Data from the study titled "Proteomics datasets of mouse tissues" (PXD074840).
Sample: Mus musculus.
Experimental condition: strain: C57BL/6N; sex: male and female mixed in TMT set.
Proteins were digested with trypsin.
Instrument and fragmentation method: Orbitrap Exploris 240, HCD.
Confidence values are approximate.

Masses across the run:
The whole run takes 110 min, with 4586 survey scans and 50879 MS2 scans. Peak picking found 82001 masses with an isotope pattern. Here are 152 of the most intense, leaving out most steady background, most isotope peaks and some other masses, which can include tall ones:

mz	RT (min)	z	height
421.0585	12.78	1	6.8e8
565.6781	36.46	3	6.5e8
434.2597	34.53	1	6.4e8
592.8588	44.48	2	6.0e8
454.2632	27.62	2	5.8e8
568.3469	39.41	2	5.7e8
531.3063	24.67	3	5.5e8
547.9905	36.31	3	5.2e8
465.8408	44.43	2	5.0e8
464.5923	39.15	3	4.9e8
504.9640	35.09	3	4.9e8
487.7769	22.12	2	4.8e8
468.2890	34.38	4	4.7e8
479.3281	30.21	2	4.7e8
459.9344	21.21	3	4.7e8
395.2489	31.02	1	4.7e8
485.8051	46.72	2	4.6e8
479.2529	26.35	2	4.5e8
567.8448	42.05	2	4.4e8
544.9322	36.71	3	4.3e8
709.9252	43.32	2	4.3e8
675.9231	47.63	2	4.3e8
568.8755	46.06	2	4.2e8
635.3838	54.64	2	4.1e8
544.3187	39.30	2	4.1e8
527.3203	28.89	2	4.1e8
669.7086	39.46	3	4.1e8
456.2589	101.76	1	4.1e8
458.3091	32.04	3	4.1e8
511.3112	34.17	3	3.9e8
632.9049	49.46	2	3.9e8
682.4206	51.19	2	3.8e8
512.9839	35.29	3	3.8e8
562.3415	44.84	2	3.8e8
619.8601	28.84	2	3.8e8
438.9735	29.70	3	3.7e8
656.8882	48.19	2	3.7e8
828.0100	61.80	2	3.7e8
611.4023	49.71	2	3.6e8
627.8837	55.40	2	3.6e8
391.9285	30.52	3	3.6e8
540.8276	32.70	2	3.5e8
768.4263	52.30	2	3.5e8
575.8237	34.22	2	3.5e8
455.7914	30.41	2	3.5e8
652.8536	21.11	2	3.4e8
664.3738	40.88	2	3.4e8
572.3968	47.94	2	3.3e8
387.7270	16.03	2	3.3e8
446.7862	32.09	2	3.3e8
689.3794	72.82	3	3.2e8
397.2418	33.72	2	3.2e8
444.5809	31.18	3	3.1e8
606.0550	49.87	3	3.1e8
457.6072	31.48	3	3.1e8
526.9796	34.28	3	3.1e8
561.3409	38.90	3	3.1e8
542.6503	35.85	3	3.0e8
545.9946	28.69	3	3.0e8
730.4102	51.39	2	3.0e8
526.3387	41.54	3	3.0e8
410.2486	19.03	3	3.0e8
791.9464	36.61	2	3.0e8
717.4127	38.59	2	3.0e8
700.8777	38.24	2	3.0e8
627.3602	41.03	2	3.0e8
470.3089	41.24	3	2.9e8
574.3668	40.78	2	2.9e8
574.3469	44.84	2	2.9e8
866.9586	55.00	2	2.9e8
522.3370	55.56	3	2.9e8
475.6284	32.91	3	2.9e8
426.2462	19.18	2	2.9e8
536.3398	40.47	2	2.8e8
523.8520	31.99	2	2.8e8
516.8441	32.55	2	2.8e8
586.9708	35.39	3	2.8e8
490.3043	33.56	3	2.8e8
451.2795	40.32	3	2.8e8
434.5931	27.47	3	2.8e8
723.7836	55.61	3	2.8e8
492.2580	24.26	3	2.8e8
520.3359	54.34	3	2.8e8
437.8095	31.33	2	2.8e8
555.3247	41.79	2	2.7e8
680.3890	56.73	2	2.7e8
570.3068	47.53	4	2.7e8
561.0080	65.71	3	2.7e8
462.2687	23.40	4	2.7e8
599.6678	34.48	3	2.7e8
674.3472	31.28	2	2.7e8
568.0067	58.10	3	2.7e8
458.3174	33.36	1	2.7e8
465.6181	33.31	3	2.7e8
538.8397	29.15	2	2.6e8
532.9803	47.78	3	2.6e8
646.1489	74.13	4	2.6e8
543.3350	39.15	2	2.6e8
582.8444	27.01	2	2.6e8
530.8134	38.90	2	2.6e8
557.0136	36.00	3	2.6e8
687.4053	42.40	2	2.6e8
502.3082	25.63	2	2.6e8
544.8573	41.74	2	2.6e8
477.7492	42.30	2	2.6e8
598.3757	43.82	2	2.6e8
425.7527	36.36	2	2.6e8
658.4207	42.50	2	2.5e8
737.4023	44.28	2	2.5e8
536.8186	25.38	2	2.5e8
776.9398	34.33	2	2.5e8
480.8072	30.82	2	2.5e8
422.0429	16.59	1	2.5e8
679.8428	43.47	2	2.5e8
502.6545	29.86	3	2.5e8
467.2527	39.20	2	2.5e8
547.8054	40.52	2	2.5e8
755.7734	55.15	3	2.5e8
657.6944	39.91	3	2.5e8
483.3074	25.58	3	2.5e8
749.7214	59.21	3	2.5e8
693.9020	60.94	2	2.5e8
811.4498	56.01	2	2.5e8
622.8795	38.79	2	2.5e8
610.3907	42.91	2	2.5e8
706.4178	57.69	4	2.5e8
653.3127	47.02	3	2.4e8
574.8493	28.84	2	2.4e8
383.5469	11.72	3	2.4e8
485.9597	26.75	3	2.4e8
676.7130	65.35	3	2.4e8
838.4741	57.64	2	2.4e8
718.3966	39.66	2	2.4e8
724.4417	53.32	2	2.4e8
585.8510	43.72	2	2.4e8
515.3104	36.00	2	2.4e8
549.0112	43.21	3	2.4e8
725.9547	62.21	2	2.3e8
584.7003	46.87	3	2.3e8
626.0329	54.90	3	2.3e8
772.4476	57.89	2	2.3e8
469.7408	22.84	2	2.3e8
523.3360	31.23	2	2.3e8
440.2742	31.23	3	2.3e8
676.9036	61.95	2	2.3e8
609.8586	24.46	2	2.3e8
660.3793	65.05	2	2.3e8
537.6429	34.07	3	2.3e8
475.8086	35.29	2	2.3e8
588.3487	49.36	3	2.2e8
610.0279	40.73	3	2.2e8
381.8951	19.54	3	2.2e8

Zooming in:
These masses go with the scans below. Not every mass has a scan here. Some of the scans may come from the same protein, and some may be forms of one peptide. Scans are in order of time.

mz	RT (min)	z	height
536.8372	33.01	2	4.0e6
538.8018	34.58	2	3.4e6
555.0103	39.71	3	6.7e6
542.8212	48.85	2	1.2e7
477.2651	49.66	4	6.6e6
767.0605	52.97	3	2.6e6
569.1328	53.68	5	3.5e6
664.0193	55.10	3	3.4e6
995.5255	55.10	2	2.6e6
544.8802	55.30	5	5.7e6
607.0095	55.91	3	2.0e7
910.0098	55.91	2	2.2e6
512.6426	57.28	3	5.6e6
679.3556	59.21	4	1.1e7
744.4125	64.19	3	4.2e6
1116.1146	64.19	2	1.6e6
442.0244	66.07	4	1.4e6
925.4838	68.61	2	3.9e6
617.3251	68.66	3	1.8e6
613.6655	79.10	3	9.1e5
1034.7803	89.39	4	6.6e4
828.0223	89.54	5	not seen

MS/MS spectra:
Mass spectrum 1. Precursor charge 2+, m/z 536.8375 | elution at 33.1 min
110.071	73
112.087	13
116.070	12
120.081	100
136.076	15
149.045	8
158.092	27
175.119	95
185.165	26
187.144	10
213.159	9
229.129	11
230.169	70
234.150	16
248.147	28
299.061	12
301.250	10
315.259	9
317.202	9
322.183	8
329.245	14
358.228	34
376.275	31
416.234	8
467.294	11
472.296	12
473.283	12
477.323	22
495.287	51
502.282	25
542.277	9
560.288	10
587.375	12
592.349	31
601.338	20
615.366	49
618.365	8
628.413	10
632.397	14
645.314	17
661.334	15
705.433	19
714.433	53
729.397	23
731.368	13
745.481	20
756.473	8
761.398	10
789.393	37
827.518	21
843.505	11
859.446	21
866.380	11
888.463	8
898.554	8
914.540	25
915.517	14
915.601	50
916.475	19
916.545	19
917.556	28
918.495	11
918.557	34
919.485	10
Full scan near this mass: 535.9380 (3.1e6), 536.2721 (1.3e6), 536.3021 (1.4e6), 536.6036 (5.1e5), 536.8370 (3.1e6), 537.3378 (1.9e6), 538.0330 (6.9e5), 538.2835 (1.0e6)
Annotated peaks:
- y1, 175.119
- whole tag, 230.169
- b5, 714.433
- b4, 615.366
- y1-NH3, 158.092
- b3, 502.282
- b6, 827.518
- R-NH3 immonium, 112.087
- a4, 587.375
- y2-NH3, 229.129
- y6, 628.413
- b1, 317.202
- b7, 898.554
- y7, 756.473
Best hit: [+229.1629]-SQGIVLAR
Conf.: 99%
Protein: Cytochrome P450 (Cyp2d22, Q9JKY7)

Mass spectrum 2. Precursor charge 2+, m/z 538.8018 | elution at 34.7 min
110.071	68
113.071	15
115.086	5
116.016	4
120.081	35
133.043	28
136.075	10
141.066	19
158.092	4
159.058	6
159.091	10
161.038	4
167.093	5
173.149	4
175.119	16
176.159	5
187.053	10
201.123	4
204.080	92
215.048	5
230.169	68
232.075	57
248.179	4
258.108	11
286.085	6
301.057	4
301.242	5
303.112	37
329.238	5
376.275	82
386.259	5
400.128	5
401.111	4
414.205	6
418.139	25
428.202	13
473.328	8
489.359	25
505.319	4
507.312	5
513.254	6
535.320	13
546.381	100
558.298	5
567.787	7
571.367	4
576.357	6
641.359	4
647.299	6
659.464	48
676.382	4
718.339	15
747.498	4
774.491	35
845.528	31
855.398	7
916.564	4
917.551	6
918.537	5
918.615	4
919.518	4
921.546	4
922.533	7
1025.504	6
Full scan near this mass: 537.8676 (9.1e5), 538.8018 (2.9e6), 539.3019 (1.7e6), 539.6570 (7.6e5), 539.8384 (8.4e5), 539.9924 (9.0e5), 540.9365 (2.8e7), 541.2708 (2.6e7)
Annotated peaks:
- y3, 546.381
- a2, 204.080
- y1, 376.275
- whole tag, 230.169
- b2, 232.075
- y4, 659.464
- b3, 303.112
- y5, 774.491
- y6, 845.528
- a1, 133.043
- b4, 418.139
- y2, 489.359
- internal AAD, 258.108
- b4-H2O, 400.128
- y7, 916.564
Best hit: C[+57.0215]AADLGLK[+229.1629]
Conf.: 99%
Protein: Adenosine 5'-monophosphoramidase HINT1 (Hint1, P70349)

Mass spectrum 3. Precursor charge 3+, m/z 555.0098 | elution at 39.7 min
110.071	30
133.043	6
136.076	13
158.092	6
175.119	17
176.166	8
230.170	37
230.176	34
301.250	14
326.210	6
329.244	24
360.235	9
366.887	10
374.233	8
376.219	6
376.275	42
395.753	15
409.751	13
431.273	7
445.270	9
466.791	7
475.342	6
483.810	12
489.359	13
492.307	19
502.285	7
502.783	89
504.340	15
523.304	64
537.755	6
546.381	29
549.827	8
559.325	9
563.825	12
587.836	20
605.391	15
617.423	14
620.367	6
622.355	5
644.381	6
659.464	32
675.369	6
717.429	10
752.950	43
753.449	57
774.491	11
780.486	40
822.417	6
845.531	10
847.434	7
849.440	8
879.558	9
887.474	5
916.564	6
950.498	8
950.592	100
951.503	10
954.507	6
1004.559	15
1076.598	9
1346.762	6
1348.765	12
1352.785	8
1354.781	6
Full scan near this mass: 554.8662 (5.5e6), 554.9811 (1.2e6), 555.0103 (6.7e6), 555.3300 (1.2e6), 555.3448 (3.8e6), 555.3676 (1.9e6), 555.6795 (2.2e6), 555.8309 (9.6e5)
Against scan 2, the neutral mass is about 586.42 Da heavier. Shared peaks include that scan's y1, y2, y3, y4, y5, y6 and y7. Moved by the same mass: that scan's b4 to 1004.559 (b5 here).
Annotated peaks:
- b5++, 502.783
- y1, 376.275
- whole tag, 230.170
- y4, 659.464
- y3, 546.381
- b7++, 587.836
- b5, 1004.559
- y2, 489.359
- b3++, 409.751
- y5, 774.491
- y6, 845.531
- y8, 1076.598
- b4++, 445.270
- b6++, 559.325
- b2++, 374.233
- b8++, 644.381
- y7, 916.564
- C(cam) immonium, 133.043
Best hit: [+229.1629]-K[+229.1629]C[+57.0215]AADLGLK[+229.1629]
Conf.: 99%
Protein: Adenosine 5'-monophosphoramidase HINT1 (Hint1, P70349)

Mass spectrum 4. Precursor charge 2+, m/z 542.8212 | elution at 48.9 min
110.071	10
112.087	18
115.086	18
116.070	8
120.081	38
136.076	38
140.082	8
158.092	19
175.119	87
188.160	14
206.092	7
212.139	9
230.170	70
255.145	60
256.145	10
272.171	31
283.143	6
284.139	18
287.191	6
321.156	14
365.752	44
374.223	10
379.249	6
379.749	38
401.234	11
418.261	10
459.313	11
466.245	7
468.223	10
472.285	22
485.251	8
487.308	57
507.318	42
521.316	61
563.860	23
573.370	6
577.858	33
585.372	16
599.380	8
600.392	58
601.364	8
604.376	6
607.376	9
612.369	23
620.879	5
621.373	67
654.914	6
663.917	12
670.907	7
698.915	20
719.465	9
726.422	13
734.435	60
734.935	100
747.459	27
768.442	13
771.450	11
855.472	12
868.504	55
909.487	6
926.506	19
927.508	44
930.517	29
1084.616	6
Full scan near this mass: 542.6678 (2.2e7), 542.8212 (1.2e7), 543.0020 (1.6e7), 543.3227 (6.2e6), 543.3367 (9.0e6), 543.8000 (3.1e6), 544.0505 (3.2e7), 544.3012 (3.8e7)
Annotated peaks:
- y1, 175.119
- whole tag, 230.170
- b4, 600.392
- b3, 487.308
- Y immonium, 136.076
- F immonium, 120.081
- b5, 747.459
- y1-NH3, 158.092
- R-NH3 immonium, 112.087
- y2-NH3, 321.156
- y6, 768.442
- a3, 459.313
- y3-NH3, 468.223
- b2, 374.223
- a5, 719.465
- y3, 485.251
Best hit: [+229.1629]-SGLIFYR
Conf.: 99%
Protein: Serine hydroxymethyltransferase, mitochondrial (Shmt2, Q9CZN7)
Likely also present: [+229.1629]-GNK[+229.1629]PWISLPR/3 at m/z 542.67, with y2 272.171, b2 401.234, y4 472.285, y5 585.372, y6 771.450, y7 868.504

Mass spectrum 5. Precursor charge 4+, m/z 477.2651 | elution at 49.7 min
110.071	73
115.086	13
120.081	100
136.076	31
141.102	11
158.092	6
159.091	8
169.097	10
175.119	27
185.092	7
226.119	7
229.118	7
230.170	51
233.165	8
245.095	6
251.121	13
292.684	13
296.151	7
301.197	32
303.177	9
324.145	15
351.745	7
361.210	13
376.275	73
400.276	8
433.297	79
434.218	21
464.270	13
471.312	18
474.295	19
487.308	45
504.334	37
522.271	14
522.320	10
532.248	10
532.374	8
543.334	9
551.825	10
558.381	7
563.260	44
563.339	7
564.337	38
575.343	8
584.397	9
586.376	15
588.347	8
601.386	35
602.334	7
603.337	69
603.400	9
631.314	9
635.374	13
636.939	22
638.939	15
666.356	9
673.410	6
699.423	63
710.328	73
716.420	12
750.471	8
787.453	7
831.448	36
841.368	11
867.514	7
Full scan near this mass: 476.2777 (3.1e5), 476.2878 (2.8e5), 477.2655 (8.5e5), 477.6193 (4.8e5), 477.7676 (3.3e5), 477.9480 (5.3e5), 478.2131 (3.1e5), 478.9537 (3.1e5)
Annotated peaks:
- F immonium, 120.081
- y2, 433.297
- y1, 376.275
- H immonium, 110.071
- whole tag, 230.170
- y4-NH3, 586.376
- b2, 464.270
- y4, 603.400
- y5, 750.471
- b3, 563.339
Best hit: [+229.1629]-FSVSTMHHFGLGK[+229.1629]
Conf.: 99%
Protein: Cytochrome P450 (Cyp2d22, Q9JKY7)
Likely also present: [+229.1629]-MLEIDPQK[+229.1629]/3 at m/z 477.95, with b2 474.295, y2 504.334, y3 601.386, b3 603.337, b4 716.420, b5 831.448

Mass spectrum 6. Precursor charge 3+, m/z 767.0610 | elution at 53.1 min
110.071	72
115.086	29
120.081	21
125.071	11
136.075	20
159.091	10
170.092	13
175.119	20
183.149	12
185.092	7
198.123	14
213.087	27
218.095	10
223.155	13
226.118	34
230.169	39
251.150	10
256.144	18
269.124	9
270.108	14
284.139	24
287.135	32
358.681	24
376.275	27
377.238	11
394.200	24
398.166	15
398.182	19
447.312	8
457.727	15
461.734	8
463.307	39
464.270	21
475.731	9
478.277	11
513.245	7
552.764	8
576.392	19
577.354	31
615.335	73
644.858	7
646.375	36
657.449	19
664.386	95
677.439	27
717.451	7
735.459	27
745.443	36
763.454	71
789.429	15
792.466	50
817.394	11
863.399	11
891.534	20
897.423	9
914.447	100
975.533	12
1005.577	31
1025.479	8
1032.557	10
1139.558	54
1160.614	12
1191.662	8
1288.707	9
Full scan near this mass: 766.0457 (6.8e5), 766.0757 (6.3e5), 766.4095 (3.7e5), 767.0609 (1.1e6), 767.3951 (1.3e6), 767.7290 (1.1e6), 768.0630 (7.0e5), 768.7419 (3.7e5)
Annotated peaks:
- y8, 914.447
- b4, 664.386
- y5, 615.335
- H immonium, 110.071
- b5, 763.454
- y10, 1139.558
- whole tag, 230.169
- b5-H2O, 745.443
- b4-H2O, 646.375
- internal QP, 226.118
- b3, 577.354
- internal PD, 213.087
- a5, 735.459
- b2, 464.270
- F immonium, 120.081
- y1, 175.119
- internal PDGQ, 398.166
- y8++, 457.727
- internal QP-CO, 198.123
- internal PDG, 270.108
- b7, 975.533
- b9, 1160.614
- y7, 817.394
- b1, 377.238
- y4, 478.277
- b8, 1032.557
- y8-NH3, 897.423
- y9-NH3, 1025.479
- internal PS, 185.092
- y9-NH3++, 513.245
Best hit: [+229.1629]-FSISVPDGQPQPSDHGVFR
Conf.: 99%
Protein: Cytochrome P450 (Cyp2d22, Q9JKY7)

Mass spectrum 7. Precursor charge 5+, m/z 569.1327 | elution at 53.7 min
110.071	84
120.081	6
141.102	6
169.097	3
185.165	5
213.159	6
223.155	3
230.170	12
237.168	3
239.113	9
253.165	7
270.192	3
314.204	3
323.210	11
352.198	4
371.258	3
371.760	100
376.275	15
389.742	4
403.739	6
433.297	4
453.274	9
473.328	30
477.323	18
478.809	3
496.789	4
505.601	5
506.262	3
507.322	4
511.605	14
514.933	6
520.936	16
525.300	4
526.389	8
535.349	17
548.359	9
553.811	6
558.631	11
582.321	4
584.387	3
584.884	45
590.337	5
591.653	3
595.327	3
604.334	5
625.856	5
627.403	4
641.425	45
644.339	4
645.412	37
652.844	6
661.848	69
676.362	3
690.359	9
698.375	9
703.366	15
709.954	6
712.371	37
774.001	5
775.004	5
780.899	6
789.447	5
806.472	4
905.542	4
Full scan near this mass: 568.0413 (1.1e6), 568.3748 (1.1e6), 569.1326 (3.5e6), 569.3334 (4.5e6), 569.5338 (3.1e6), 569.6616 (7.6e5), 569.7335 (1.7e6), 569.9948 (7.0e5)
Annotated peaks:
- y4++, 371.760
- H immonium, 110.071
- b11++, 661.848
- y8++, 584.884
- y9++, 641.425
- b12++, 712.371
- y2, 473.328
- y7++, 535.349
- b13+++, 520.936
- b12-H2O++, 703.366
- y1, 376.275
- whole tag, 230.170
- b14+++, 558.631
- b6++, 453.274
- internal TH, 239.113
- b13++, 780.899
- y10++, 709.954
- b9++, 553.811
- b11-H2O++, 652.844
- internal LV, 213.159
- b5++, 403.739
- b10++, 604.334
- internal LV-CO, 185.165
- b5-NH3, 789.447
- b5, 806.472
- internal THL, 352.198
- b8++, 525.300
- b7++, 496.789
- b6, 905.542
- y11+++, 507.322
- b4-NH3, 676.362
- y2++, 237.168
- b15+++, 591.653
- y6++, 478.809
- b10-H2O++, 595.327
- internal LR, 270.192
Best hit: [+229.1629]-RGYSLVSGGTDTHLVLVDLRPK[+229.1629]
Conf.: 99%
Protein: Serine hydroxymethyltransferase, mitochondrial (Shmt2, Q9CZN7)

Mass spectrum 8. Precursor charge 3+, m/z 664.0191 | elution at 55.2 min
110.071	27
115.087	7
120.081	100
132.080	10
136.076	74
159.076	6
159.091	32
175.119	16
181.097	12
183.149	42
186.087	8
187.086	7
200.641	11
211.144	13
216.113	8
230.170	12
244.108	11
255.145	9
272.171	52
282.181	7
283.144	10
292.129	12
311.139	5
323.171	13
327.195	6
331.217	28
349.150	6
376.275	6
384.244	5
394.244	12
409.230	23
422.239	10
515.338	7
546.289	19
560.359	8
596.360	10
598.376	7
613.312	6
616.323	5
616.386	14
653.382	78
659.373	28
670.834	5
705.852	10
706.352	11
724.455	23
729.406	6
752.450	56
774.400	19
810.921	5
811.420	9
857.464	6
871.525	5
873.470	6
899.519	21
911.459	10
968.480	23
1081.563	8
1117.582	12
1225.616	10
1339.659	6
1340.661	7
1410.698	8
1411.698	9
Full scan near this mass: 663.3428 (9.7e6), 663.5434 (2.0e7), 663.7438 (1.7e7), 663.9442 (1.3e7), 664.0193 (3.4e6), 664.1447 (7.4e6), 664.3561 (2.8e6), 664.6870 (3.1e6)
Annotated peaks:
- Y immonium, 136.076
- y2, 272.171
- y1, 175.119
- b4, 616.386
- whole tag, 230.170
- y9, 1117.582
- y2-NH3, 255.145
- internal ALP, 282.181
- b4-H2O, 598.376
- b3, 515.338
- y6, 729.406
- y7, 857.464
- b6, 873.470
- y5, 616.323
Best hit: [+229.1629]-ALTTPC[+57.0215]PYQLC[+57.0215]ALPR
Conf.: 99%
Protein: Cytochrome P450 (Cyp2d22, Q9JKY7)

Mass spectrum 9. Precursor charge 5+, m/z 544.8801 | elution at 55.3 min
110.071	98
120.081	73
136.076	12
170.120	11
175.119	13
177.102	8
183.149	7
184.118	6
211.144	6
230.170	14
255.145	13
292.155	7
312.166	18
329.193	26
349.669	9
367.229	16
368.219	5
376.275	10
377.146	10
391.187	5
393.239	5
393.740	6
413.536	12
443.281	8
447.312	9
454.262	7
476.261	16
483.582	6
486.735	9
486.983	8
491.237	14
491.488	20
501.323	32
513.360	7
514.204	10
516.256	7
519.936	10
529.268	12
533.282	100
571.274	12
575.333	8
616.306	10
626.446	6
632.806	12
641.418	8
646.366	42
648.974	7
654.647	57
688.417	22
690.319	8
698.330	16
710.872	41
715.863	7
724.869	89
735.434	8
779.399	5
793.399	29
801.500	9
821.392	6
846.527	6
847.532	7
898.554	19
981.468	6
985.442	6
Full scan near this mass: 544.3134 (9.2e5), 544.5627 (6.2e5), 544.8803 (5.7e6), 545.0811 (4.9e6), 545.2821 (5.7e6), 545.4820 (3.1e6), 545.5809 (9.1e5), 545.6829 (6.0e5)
Annotated peaks:
- y5, 533.282
- H immonium, 110.071
- b11++, 724.869
- F immonium, 120.081
- b15+++, 654.647
- y6, 646.366
- b12++, 793.399
- y3, 329.193
- y3-NH3, 312.166
- b1, 367.229
- y4, 476.261
- b4, 698.330
- whole tag, 230.170
- y2-NH3, 255.145
- y1, 175.119
- b9+++, 413.536
- b12+++, 529.268
- b8++, 571.274
- internal FND, 377.146
- internal HFND, 514.204
- b14+++, 616.306
- b4++, 349.669
- internal PL-CO, 183.149
- b11-H2O++, 715.863
- b2, 454.262
- y5-NH3, 516.256
- b3++, 292.155
- b1++, 184.118
- b7, 985.442
- b15++, 981.468
- internal PL, 211.144
- b11+++, 483.582
- b5-H2O++, 391.187
Best hit: [+229.1629]-HSEDTADRPPLHFNDLLGFGPR
Conf.: 99%
Protein: Cytochrome P450 (Cyp2d22, Q9JKY7)

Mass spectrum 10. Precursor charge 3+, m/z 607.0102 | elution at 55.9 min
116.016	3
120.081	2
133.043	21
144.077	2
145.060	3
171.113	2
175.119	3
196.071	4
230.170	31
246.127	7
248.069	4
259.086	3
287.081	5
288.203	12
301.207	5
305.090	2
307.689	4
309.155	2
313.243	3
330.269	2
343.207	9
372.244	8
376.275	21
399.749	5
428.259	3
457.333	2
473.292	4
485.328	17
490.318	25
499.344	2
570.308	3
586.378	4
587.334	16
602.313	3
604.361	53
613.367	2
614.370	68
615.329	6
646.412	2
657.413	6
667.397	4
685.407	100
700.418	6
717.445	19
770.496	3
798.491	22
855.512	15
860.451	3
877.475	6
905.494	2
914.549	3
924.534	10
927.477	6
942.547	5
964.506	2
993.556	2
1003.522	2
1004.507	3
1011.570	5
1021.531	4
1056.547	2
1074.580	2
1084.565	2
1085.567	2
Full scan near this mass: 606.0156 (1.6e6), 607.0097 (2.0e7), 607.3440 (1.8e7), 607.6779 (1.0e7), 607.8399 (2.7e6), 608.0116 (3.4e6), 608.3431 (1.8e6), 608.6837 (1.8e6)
Annotated peaks:
- b5, 685.407
- b4, 614.370
- y3, 604.361
- whole tag, 230.170
- y2, 490.318
- b6, 798.491
- C(cam) immonium, 133.043
- y1, 376.275
- y4, 717.445
- b3, 485.328
- y3-NH3, 587.334
- b7, 855.512
- b8-H2O, 924.534
- b2, 372.244
- a5, 657.413
- y5, 877.475
- y4-NH3, 700.418
- internal GSC[+57.0215]-H2O, 287.081
- b8, 942.547
- b1, 301.207
- y7, 1021.531
- internal SC[+57.0215], 248.069
- b5-H2O, 667.397
- a4, 586.378
- y2-NH3, 473.292
- internal GS, 145.060
- a8, 914.549
- a6, 770.496
- y5-NH3, 860.451
- y7-NH3, 1004.507
- internal LG, 171.113
- y6, 964.506
- a3, 457.333
- b9-H2O 13C, 1085.567
- b9-H2O, 1084.565
- y7-H2O, 1003.522
- internal GSC[+57.0215], 305.090
Best hit: [+229.1629]-AALEALGSC[+57.0215]LNNK[+229.1629]
Conf.: 99%
Protein: Serine hydroxymethyltransferase, mitochondrial (Shmt2, Q9CZN7)

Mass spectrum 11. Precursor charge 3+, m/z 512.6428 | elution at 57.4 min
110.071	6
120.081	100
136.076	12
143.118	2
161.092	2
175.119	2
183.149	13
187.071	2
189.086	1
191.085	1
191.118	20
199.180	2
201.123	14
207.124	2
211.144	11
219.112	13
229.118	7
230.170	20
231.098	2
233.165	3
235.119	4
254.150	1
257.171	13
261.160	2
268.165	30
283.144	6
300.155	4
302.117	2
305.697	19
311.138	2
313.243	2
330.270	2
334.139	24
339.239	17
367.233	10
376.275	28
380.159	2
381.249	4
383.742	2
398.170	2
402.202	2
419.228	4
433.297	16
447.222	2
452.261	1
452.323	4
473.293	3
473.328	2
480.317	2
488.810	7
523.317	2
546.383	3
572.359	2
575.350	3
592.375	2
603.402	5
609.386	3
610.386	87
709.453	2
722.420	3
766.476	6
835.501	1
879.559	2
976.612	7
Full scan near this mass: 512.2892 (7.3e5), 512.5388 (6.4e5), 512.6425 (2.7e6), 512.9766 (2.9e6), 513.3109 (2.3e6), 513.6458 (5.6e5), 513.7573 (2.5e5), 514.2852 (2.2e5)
Annotated peaks:
- F immonium, 120.081
- y3, 610.386
- internal PLG, 268.165
- y1, 376.275
- b3, 334.139
- a2, 191.118
- whole tag, 230.170
- y3++, 305.697
- internal DI-CO, 201.123
- internal LP-CO, 183.149
- b2, 219.112
- y2++, 257.171
- internal LP, 211.144
- internal PLGV, 367.233
- internal DI, 229.118
- y7, 976.612
- y7++, 488.810
- y5, 766.476
- H immonium, 110.071
- internal ADI, 300.155
- a4, 419.228
- internal LPLG, 381.249
- internal PH, 235.119
- y4, 709.453
- y5++, 383.742
- internal AD, 187.071
- y3-H2O, 592.375
- y6, 879.559
- internal PH-CO, 207.124
- b4, 447.222
- internal GVP, 254.150
Best hit: FADILPLGVPHK[+229.1629]
Conf.: 99%
Protein: Cytochrome P450 (Cyp2d22, Q9JKY7)

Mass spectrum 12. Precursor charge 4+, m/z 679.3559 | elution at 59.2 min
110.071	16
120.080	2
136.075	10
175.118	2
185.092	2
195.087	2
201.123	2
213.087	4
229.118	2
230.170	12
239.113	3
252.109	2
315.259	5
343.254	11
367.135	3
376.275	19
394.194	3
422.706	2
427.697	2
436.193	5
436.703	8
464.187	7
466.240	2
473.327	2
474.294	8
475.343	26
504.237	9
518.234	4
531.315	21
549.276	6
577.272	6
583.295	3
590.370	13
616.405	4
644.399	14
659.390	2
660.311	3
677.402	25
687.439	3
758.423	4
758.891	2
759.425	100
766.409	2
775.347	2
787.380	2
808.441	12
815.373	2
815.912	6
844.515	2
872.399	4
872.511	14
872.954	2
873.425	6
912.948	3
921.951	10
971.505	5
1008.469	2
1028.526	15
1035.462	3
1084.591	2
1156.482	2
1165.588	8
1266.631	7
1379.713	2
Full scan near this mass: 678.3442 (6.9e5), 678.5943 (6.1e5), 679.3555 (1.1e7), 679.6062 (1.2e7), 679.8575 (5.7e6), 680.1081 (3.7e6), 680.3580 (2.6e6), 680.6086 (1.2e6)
Annotated peaks:
- b5, 759.425
- y2, 475.343
- y4, 677.402
- b3, 531.315
- y1, 376.275
- H immonium, 110.071
- y7, 1028.526
- b6, 872.511
- b4, 644.399
- y3, 590.370
- y5, 808.441
- whole tag, 230.170
- b1, 343.254
- y15++, 921.951
- Y immonium, 136.075
- y8, 1165.588
- b2, 474.294
- internal PDGGH, 464.187
- y9, 1266.631
- y13++, 815.912
- internal PDGGHL, 577.272
- y14++, 873.425
- a1, 315.259
- y6, 971.505
- internal PD, 213.087
- a4, 616.405
- internal DGGH, 367.135
- y8++, 583.295
- internal TH, 239.113
- y15-H2O++, 912.948
- b8, 1084.591
- b13-H2O++, 766.409
- internal GH, 195.087
- y11++, 758.891
- a6, 844.515
- internal PD-CO, 185.092
- internal GGH, 252.109
- y4-H2O, 659.390
- y10, 1379.713
- internal LD-CO, 201.123
- internal LD, 229.118
Best hit: [+229.1629]-IMGLDLPDGGHLTHGYMSDVK[+229.1629]
Conf.: 99%
Protein: Serine hydroxymethyltransferase, mitochondrial (Shmt2, Q9CZN7)

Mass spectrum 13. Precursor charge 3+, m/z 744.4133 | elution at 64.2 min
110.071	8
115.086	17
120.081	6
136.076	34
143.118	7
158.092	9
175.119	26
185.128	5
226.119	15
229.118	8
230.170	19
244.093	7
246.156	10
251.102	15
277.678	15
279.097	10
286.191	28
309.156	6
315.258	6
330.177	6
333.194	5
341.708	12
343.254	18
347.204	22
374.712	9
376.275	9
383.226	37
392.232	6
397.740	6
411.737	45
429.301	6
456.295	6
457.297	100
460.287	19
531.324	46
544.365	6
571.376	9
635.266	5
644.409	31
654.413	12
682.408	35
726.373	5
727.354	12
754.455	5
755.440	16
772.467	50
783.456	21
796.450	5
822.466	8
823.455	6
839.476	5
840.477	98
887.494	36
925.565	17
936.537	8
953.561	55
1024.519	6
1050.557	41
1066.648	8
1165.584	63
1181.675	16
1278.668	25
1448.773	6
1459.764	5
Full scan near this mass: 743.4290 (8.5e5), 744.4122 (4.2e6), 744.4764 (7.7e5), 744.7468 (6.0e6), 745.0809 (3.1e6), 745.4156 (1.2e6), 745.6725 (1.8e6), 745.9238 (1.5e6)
Annotated peaks:
- b2, 457.297
- b6, 840.477
- y10, 1165.584
- b7, 953.561
- y7, 772.467
- y5, 531.324
- y9, 1050.557
- y8, 887.494
- b4, 682.408
- Y immonium, 136.076
- y6, 644.409
- y1, 175.119
- y11, 1278.668
- y3, 347.204
- b5, 783.456
- y4, 460.287
- whole tag, 230.170
- b1, 343.254
- a7, 925.565
- b9, 1181.675
- y7-NH3, 755.440
- internal DY-CO, 251.102
- internal PQ, 226.119
- a4, 654.413
- internal DY, 279.097
- y2, 246.156
- y1-NH3, 158.092
- b8, 1066.648
- internal ID, 229.118
- b7-NH3, 936.537
- b6-H2O, 822.466
- internal DQ, 244.093
- y13, 1448.773
- y3-NH3, 330.177
- b6-NH3, 823.455
- a2, 429.301
- a1, 315.258
- b11, 1459.764
- internal LA, 185.128
- y7-H2O, 754.455
Best hit: [+229.1629]-LNPQTGLIDYDQLALTAR
Conf.: 99%
Protein: Serine hydroxymethyltransferase, mitochondrial (Shmt2, Q9CZN7)

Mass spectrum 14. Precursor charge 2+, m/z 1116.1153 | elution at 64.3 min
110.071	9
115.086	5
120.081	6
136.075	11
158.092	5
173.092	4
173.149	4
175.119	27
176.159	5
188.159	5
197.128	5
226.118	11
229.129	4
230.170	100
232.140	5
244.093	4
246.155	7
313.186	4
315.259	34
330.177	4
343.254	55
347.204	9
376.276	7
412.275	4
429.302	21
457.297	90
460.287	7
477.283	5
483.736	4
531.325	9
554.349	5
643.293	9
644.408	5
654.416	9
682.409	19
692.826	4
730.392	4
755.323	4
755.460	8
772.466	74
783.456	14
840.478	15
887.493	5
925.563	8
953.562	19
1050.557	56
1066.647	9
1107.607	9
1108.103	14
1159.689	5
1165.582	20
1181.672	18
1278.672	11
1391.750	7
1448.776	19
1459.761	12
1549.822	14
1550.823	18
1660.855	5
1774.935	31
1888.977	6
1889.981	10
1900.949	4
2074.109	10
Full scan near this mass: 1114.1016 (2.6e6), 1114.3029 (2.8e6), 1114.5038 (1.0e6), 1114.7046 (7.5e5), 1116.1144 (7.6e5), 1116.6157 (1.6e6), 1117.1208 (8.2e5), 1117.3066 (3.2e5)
Same neutral mass as scan 13, in a different charge state and at about the same time. Shared peaks include that scan's y5, y6, y7, y8, y9, y10, y11 and y13.
Annotated peaks:
- whole tag, 230.170
- b2, 457.297
- y7, 772.466
- y9, 1050.557
- b1, 343.254
- a1, 315.259
- y16, 1774.935
- y1, 175.119
- a2, 429.302
- y10, 1165.582
- y13, 1448.776
- b7, 953.562
- b4, 682.409
- b9, 1181.672
- y14 13C, 1550.823
- b6, 840.478
- y14, 1549.822
- b5, 783.456
- p-NH3++ 13C, 1108.103
- b11, 1459.761
- Y immonium, 136.075
- internal PQ, 226.118
- y11, 1278.672
- y17 13C, 1889.981
- a4, 654.416
- y5, 531.325
- b8, 1066.647
- y3, 347.204
- p-NH3++, 1107.607
- a5, 755.460
- a7, 925.563
- y4, 460.287
- y12, 1391.750
- y2, 246.155
- y17, 1888.977
- b3, 554.349
- y15-NH3, 1660.855
- y1-NH3, 158.092
- y6, 644.408
- y8, 887.493
- y3-NH3, 330.177
- internal QLA, 313.186
- internal TA, 173.092
- internal DQ, 244.093
- y2-NH3, 229.129
Best hit: [+229.1629]-LNPQTGLIDYDQLALTAR
Conf.: 99%
Protein: Serine hydroxymethyltransferase, mitochondrial (Shmt2, Q9CZN7)

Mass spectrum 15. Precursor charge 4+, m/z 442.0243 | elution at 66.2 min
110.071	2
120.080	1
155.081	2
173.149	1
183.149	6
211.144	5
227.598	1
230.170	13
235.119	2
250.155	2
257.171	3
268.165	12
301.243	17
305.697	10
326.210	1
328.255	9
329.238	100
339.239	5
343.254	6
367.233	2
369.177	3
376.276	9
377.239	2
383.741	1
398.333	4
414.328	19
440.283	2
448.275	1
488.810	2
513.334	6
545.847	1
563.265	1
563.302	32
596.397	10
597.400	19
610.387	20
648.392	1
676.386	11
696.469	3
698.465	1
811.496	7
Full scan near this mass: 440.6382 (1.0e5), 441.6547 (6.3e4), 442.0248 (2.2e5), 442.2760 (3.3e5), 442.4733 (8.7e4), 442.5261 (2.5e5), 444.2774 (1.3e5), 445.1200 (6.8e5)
Relative to scan 11, this peptide measures about 229.16 Da heavier. Recurring here: scan 11's y1, y2++, y3, y3++, y5++ and y7++. Shifted by that mass: scan 11's b2 to 448.275, b3 to 563.302, b4 to 676.386.
Annotated peaks:
- b3, 563.302
- y3, 610.387
- whole tag, 230.170
- internal PLG, 268.165
- b4, 676.386
- y3++, 305.697
- y1, 376.276
- y2, 513.334
- y2++, 257.171
- H immonium, 110.071
- y6++, 440.283
- y7++, 488.810
- internal PLGV, 367.233
- b1, 377.239
- a4, 648.392
- b2, 448.275
- y7+++, 326.210
- F immonium, 120.080
- y5++, 383.741
Best hit: [+229.1629]-FADILPLGVPHK[+229.1629]
Conf.: 99%
Protein: Cytochrome P450 (Cyp2d22, Q9JKY7)

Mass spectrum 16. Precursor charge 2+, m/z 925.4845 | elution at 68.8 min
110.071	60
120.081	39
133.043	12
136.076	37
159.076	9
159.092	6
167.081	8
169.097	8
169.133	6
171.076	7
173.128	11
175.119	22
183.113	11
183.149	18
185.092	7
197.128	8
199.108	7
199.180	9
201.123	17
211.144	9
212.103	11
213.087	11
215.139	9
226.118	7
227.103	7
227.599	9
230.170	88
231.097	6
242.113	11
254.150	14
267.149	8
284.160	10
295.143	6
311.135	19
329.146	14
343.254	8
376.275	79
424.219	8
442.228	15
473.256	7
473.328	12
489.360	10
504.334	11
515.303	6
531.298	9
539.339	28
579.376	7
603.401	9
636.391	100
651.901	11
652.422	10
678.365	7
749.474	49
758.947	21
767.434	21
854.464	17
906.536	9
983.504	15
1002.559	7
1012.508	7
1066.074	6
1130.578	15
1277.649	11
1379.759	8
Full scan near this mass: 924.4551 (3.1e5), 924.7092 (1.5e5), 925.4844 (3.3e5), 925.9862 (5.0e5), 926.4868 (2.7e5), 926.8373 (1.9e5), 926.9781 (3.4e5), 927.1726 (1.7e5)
Annotated peaks:
- y3, 636.391
- whole tag, 230.170
- y1, 376.275
- F immonium, 120.081
- Y immonium, 136.076
- y2, 539.339
- y4, 767.434
- y5, 854.464
- b2, 201.123
- b5-H2O, 442.228
- y7, 1130.578
- y6, 983.504
- b3-H2O, 254.150
- y8, 1277.649
- b2-H2O, 183.113
- a2, 173.128
- internal SA, 159.076
- internal FF-CO, 267.149
- internal FF, 295.143
Best hit: ISATSIFFESMPYK[+229.1629]
Conf.: 99%
Protein: Serine hydroxymethyltransferase, mitochondrial (Shmt2, Q9CZN7) (or a close relative)

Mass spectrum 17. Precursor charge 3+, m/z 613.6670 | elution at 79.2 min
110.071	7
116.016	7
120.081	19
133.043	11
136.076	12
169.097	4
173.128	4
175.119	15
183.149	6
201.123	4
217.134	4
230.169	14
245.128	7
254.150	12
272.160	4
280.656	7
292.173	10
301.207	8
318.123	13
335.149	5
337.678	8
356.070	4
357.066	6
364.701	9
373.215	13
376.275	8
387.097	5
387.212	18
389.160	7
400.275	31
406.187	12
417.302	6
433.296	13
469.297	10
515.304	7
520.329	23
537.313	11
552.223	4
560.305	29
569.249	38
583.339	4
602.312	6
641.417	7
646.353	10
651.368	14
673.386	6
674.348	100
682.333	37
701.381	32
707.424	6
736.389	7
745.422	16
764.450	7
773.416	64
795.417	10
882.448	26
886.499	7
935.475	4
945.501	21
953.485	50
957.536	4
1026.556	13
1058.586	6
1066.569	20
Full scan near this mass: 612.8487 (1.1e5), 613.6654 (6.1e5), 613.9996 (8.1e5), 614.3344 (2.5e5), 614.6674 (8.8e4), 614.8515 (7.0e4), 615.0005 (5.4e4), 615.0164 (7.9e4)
Annotated peaks:
- b4, 674.348
- b5, 773.416
- y8, 953.485
- y4, 569.249
- y5, 682.333
- b2, 400.275
- b3, 560.305
- y7, 882.448
- y9, 1066.569
- a5, 745.422
- y1, 175.119
- whole tag, 230.169
- y2-NH3, 318.123
- b8-H2O, 1026.556
- y3, 406.187
- Y immonium, 136.076
- internal IAS-H2O, 254.150
- C(cam) immonium, 133.043
- y6, 795.417
- a4, 646.353
- b1, 301.207
- b6, 886.499
- y3-NH3, 389.160
- y2, 335.149
- y8-H2O, 935.475
- internal IAS, 272.160
- y4-NH3, 552.223
- b7, 957.536
- internal SL, 201.123
- internal SL-CO, 173.128
Best hit: [+229.1629]-AVC[+57.0215]NVIASLLYAC[+57.0215]R
Conf.: 99%
Protein: Cytochrome P450 (Cyp2d22, Q9JKY7)

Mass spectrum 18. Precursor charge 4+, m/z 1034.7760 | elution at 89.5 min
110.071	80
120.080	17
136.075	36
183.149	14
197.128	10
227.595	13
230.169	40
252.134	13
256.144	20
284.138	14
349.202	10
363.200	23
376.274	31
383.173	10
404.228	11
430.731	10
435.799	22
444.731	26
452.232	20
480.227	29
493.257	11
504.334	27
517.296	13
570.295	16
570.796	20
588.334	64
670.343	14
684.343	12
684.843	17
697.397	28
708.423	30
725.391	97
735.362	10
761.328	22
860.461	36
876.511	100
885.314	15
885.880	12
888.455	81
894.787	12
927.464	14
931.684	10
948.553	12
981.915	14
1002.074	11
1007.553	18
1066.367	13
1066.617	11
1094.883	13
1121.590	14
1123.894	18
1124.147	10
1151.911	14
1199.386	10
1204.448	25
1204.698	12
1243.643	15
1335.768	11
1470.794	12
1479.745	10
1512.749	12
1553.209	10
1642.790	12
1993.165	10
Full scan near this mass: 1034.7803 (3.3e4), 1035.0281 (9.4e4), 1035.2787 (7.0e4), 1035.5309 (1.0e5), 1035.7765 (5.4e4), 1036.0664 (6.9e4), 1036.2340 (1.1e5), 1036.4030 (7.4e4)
Annotated peaks:
- y6, 876.511
- b4, 725.391
- b5, 888.455
- H immonium, 110.071
- b3, 588.334
- whole tag, 230.169
- a5, 860.461
- Y immonium, 136.075
- y1, 376.274
- y4, 708.423
- internal PPGPM, 480.227
- a4, 697.397
- y2, 504.334
- b5++, 444.731
- b4++, 363.200
- b8++ 13C, 570.796
- internal PW-CO, 256.144
- y7, 1007.553
- F immonium, 120.080
- b10++ 13C, 684.843
- b8++, 570.295
- y20++, 1243.643
- internal PW, 284.138
- y8, 1121.590
- internal PPG, 252.134
- b2, 517.296
- b10++, 684.343
- y12, 1642.790
- b6++, 493.257
- internal PGPM, 383.173
- internal PV, 197.128
Best hit: [+229.1629]-WTAHYPPGPMPWPVLGNLLHMDFQNMPAGFQK[+229.1629]
Conf.: 90%
Protein: Cytochrome P450 (Cyp2d22, Q9JKY7)

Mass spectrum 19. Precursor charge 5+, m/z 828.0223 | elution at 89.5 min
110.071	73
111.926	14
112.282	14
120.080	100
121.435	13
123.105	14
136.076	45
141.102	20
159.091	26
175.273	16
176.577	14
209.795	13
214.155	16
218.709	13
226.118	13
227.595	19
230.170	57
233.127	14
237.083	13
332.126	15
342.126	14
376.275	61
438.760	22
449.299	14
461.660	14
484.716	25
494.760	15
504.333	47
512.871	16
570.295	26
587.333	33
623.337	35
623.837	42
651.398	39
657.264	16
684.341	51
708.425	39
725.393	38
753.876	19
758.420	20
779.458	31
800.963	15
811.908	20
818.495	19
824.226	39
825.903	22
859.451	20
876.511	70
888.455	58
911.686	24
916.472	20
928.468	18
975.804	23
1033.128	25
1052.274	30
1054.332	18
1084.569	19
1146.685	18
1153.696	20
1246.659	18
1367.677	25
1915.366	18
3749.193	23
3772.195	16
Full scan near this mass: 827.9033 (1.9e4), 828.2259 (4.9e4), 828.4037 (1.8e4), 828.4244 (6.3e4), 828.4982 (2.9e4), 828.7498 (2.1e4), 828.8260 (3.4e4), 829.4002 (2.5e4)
The same neutral mass as scan 18, at another charge and at about the same time. Recurring here: scan 18's b4, b5, b8++, b10++, y1, y2, y4 and y6.
Annotated peaks:
- F immonium, 120.080
- H immonium, 110.071
- y6, 876.511
- y1, 376.275
- b5, 888.455
- whole tag, 230.170
- b10++, 684.341
- y2, 504.333
- Y immonium, 136.076
- y3, 651.398
- y4, 708.425
- b4, 725.393
- y5, 779.458
- W immonium, 159.091
- b8++, 570.295
- b10, 1367.677
- y6++, 438.760
- b12++, 825.903
- internal PAG, 226.118
Best hit: [+229.1629]-WTAHYPPGPMPWPVLGNLLHMDFQNMPAGFQK[+229.1629]
Conf.: 90%
Protein: Cytochrome P450 (Cyp2d22, Q9JKY7)

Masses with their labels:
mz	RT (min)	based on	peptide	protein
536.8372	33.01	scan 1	[+229.1629]-SQGIVLAR	Cyp2d22
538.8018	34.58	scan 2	C[+57.0215]AADLGLK[+229.1629]	Hint1
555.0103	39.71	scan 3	[+229.1629]-K[+229.1629]C[+57.0215]AADLGLK[+229.1629]	Hint1
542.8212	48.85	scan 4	[+229.1629]-SGLIFYR	Shmt2
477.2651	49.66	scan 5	[+229.1629]-FSVSTMHHFGLGK[+229.1629]	Cyp2d22
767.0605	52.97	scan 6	[+229.1629]-FSISVPDGQPQPSDHGVFR	Cyp2d22
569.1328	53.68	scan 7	[+229.1629]-RGYSLVSGGTDTHLVLVDLRPK[+229.1629]	Shmt2
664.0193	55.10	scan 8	[+229.1629]-ALTTPC[+57.0215]PYQLC[+57.0215]ALPR	Cyp2d22
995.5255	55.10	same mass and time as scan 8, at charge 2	[+229.1629]-ALTTPC[+57.0215]PYQLC[+57.0215]ALPR	Cyp2d22
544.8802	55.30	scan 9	[+229.1629]-HSEDTADRPPLHFNDLLGFGPR	Cyp2d22
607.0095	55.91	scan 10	[+229.1629]-AALEALGSC[+57.0215]LNNK[+229.1629]	Shmt2
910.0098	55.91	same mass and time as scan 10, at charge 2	[+229.1629]-AALEALGSC[+57.0215]LNNK[+229.1629]	Shmt2
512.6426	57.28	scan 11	FADILPLGVPHK[+229.1629]	Cyp2d22
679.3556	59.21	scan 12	[+229.1629]-IMGLDLPDGGHLTHGYMSDVK[+229.1629]	Shmt2
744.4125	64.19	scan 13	[+229.1629]-LNPQTGLIDYDQLALTAR	Shmt2
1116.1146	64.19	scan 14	[+229.1629]-LNPQTGLIDYDQLALTAR	Shmt2
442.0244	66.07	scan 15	[+229.1629]-FADILPLGVPHK[+229.1629]	Cyp2d22
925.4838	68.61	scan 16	ISATSIFFESMPYK[+229.1629]	Shmt2 (or a close relative)
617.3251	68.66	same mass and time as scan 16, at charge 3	ISATSIFFESMPYK[+229.1629]	Shmt2 (or a close relative)
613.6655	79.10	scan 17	[+229.1629]-AVC[+57.0215]NVIASLLYAC[+57.0215]R	Cyp2d22
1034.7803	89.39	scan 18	[+229.1629]-WTAHYPPGPMPWPVLGNLLHMDFQNMPAGFQK[+229.1629]	Cyp2d22
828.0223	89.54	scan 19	[+229.1629]-WTAHYPPGPMPWPVLGNLLHMDFQNMPAGFQK[+229.1629]	Cyp2d22

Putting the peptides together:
- Scans 1, 5, 6, 8, 9, 11, 15, 17, 18 and 19: 8 peptides of Cytochrome P450 (Cyp2d22, Q9JKY7). These scans cover residues 32-63, 97-126, 137-149, 184-197, 369-380 and 467-500 of its 500 residues.
- Scans 2 and 3: 2 peptides of Adenosine 5'-monophosphoramidase HINT1 (Hint1, P70349). These scans cover residues 83-91 of its 126 residues.
- Scans 4, 7, 10, 12, 13, 14 and 16: 6 peptides of Serine hydroxymethyltransferase, mitochondrial (Shmt2, Q9CZN7). These scans cover residues 83-95, 161-181, 183-214, 287-293 and 368-389 of its 504 residues. 1 of the peptides could also come from a close relative.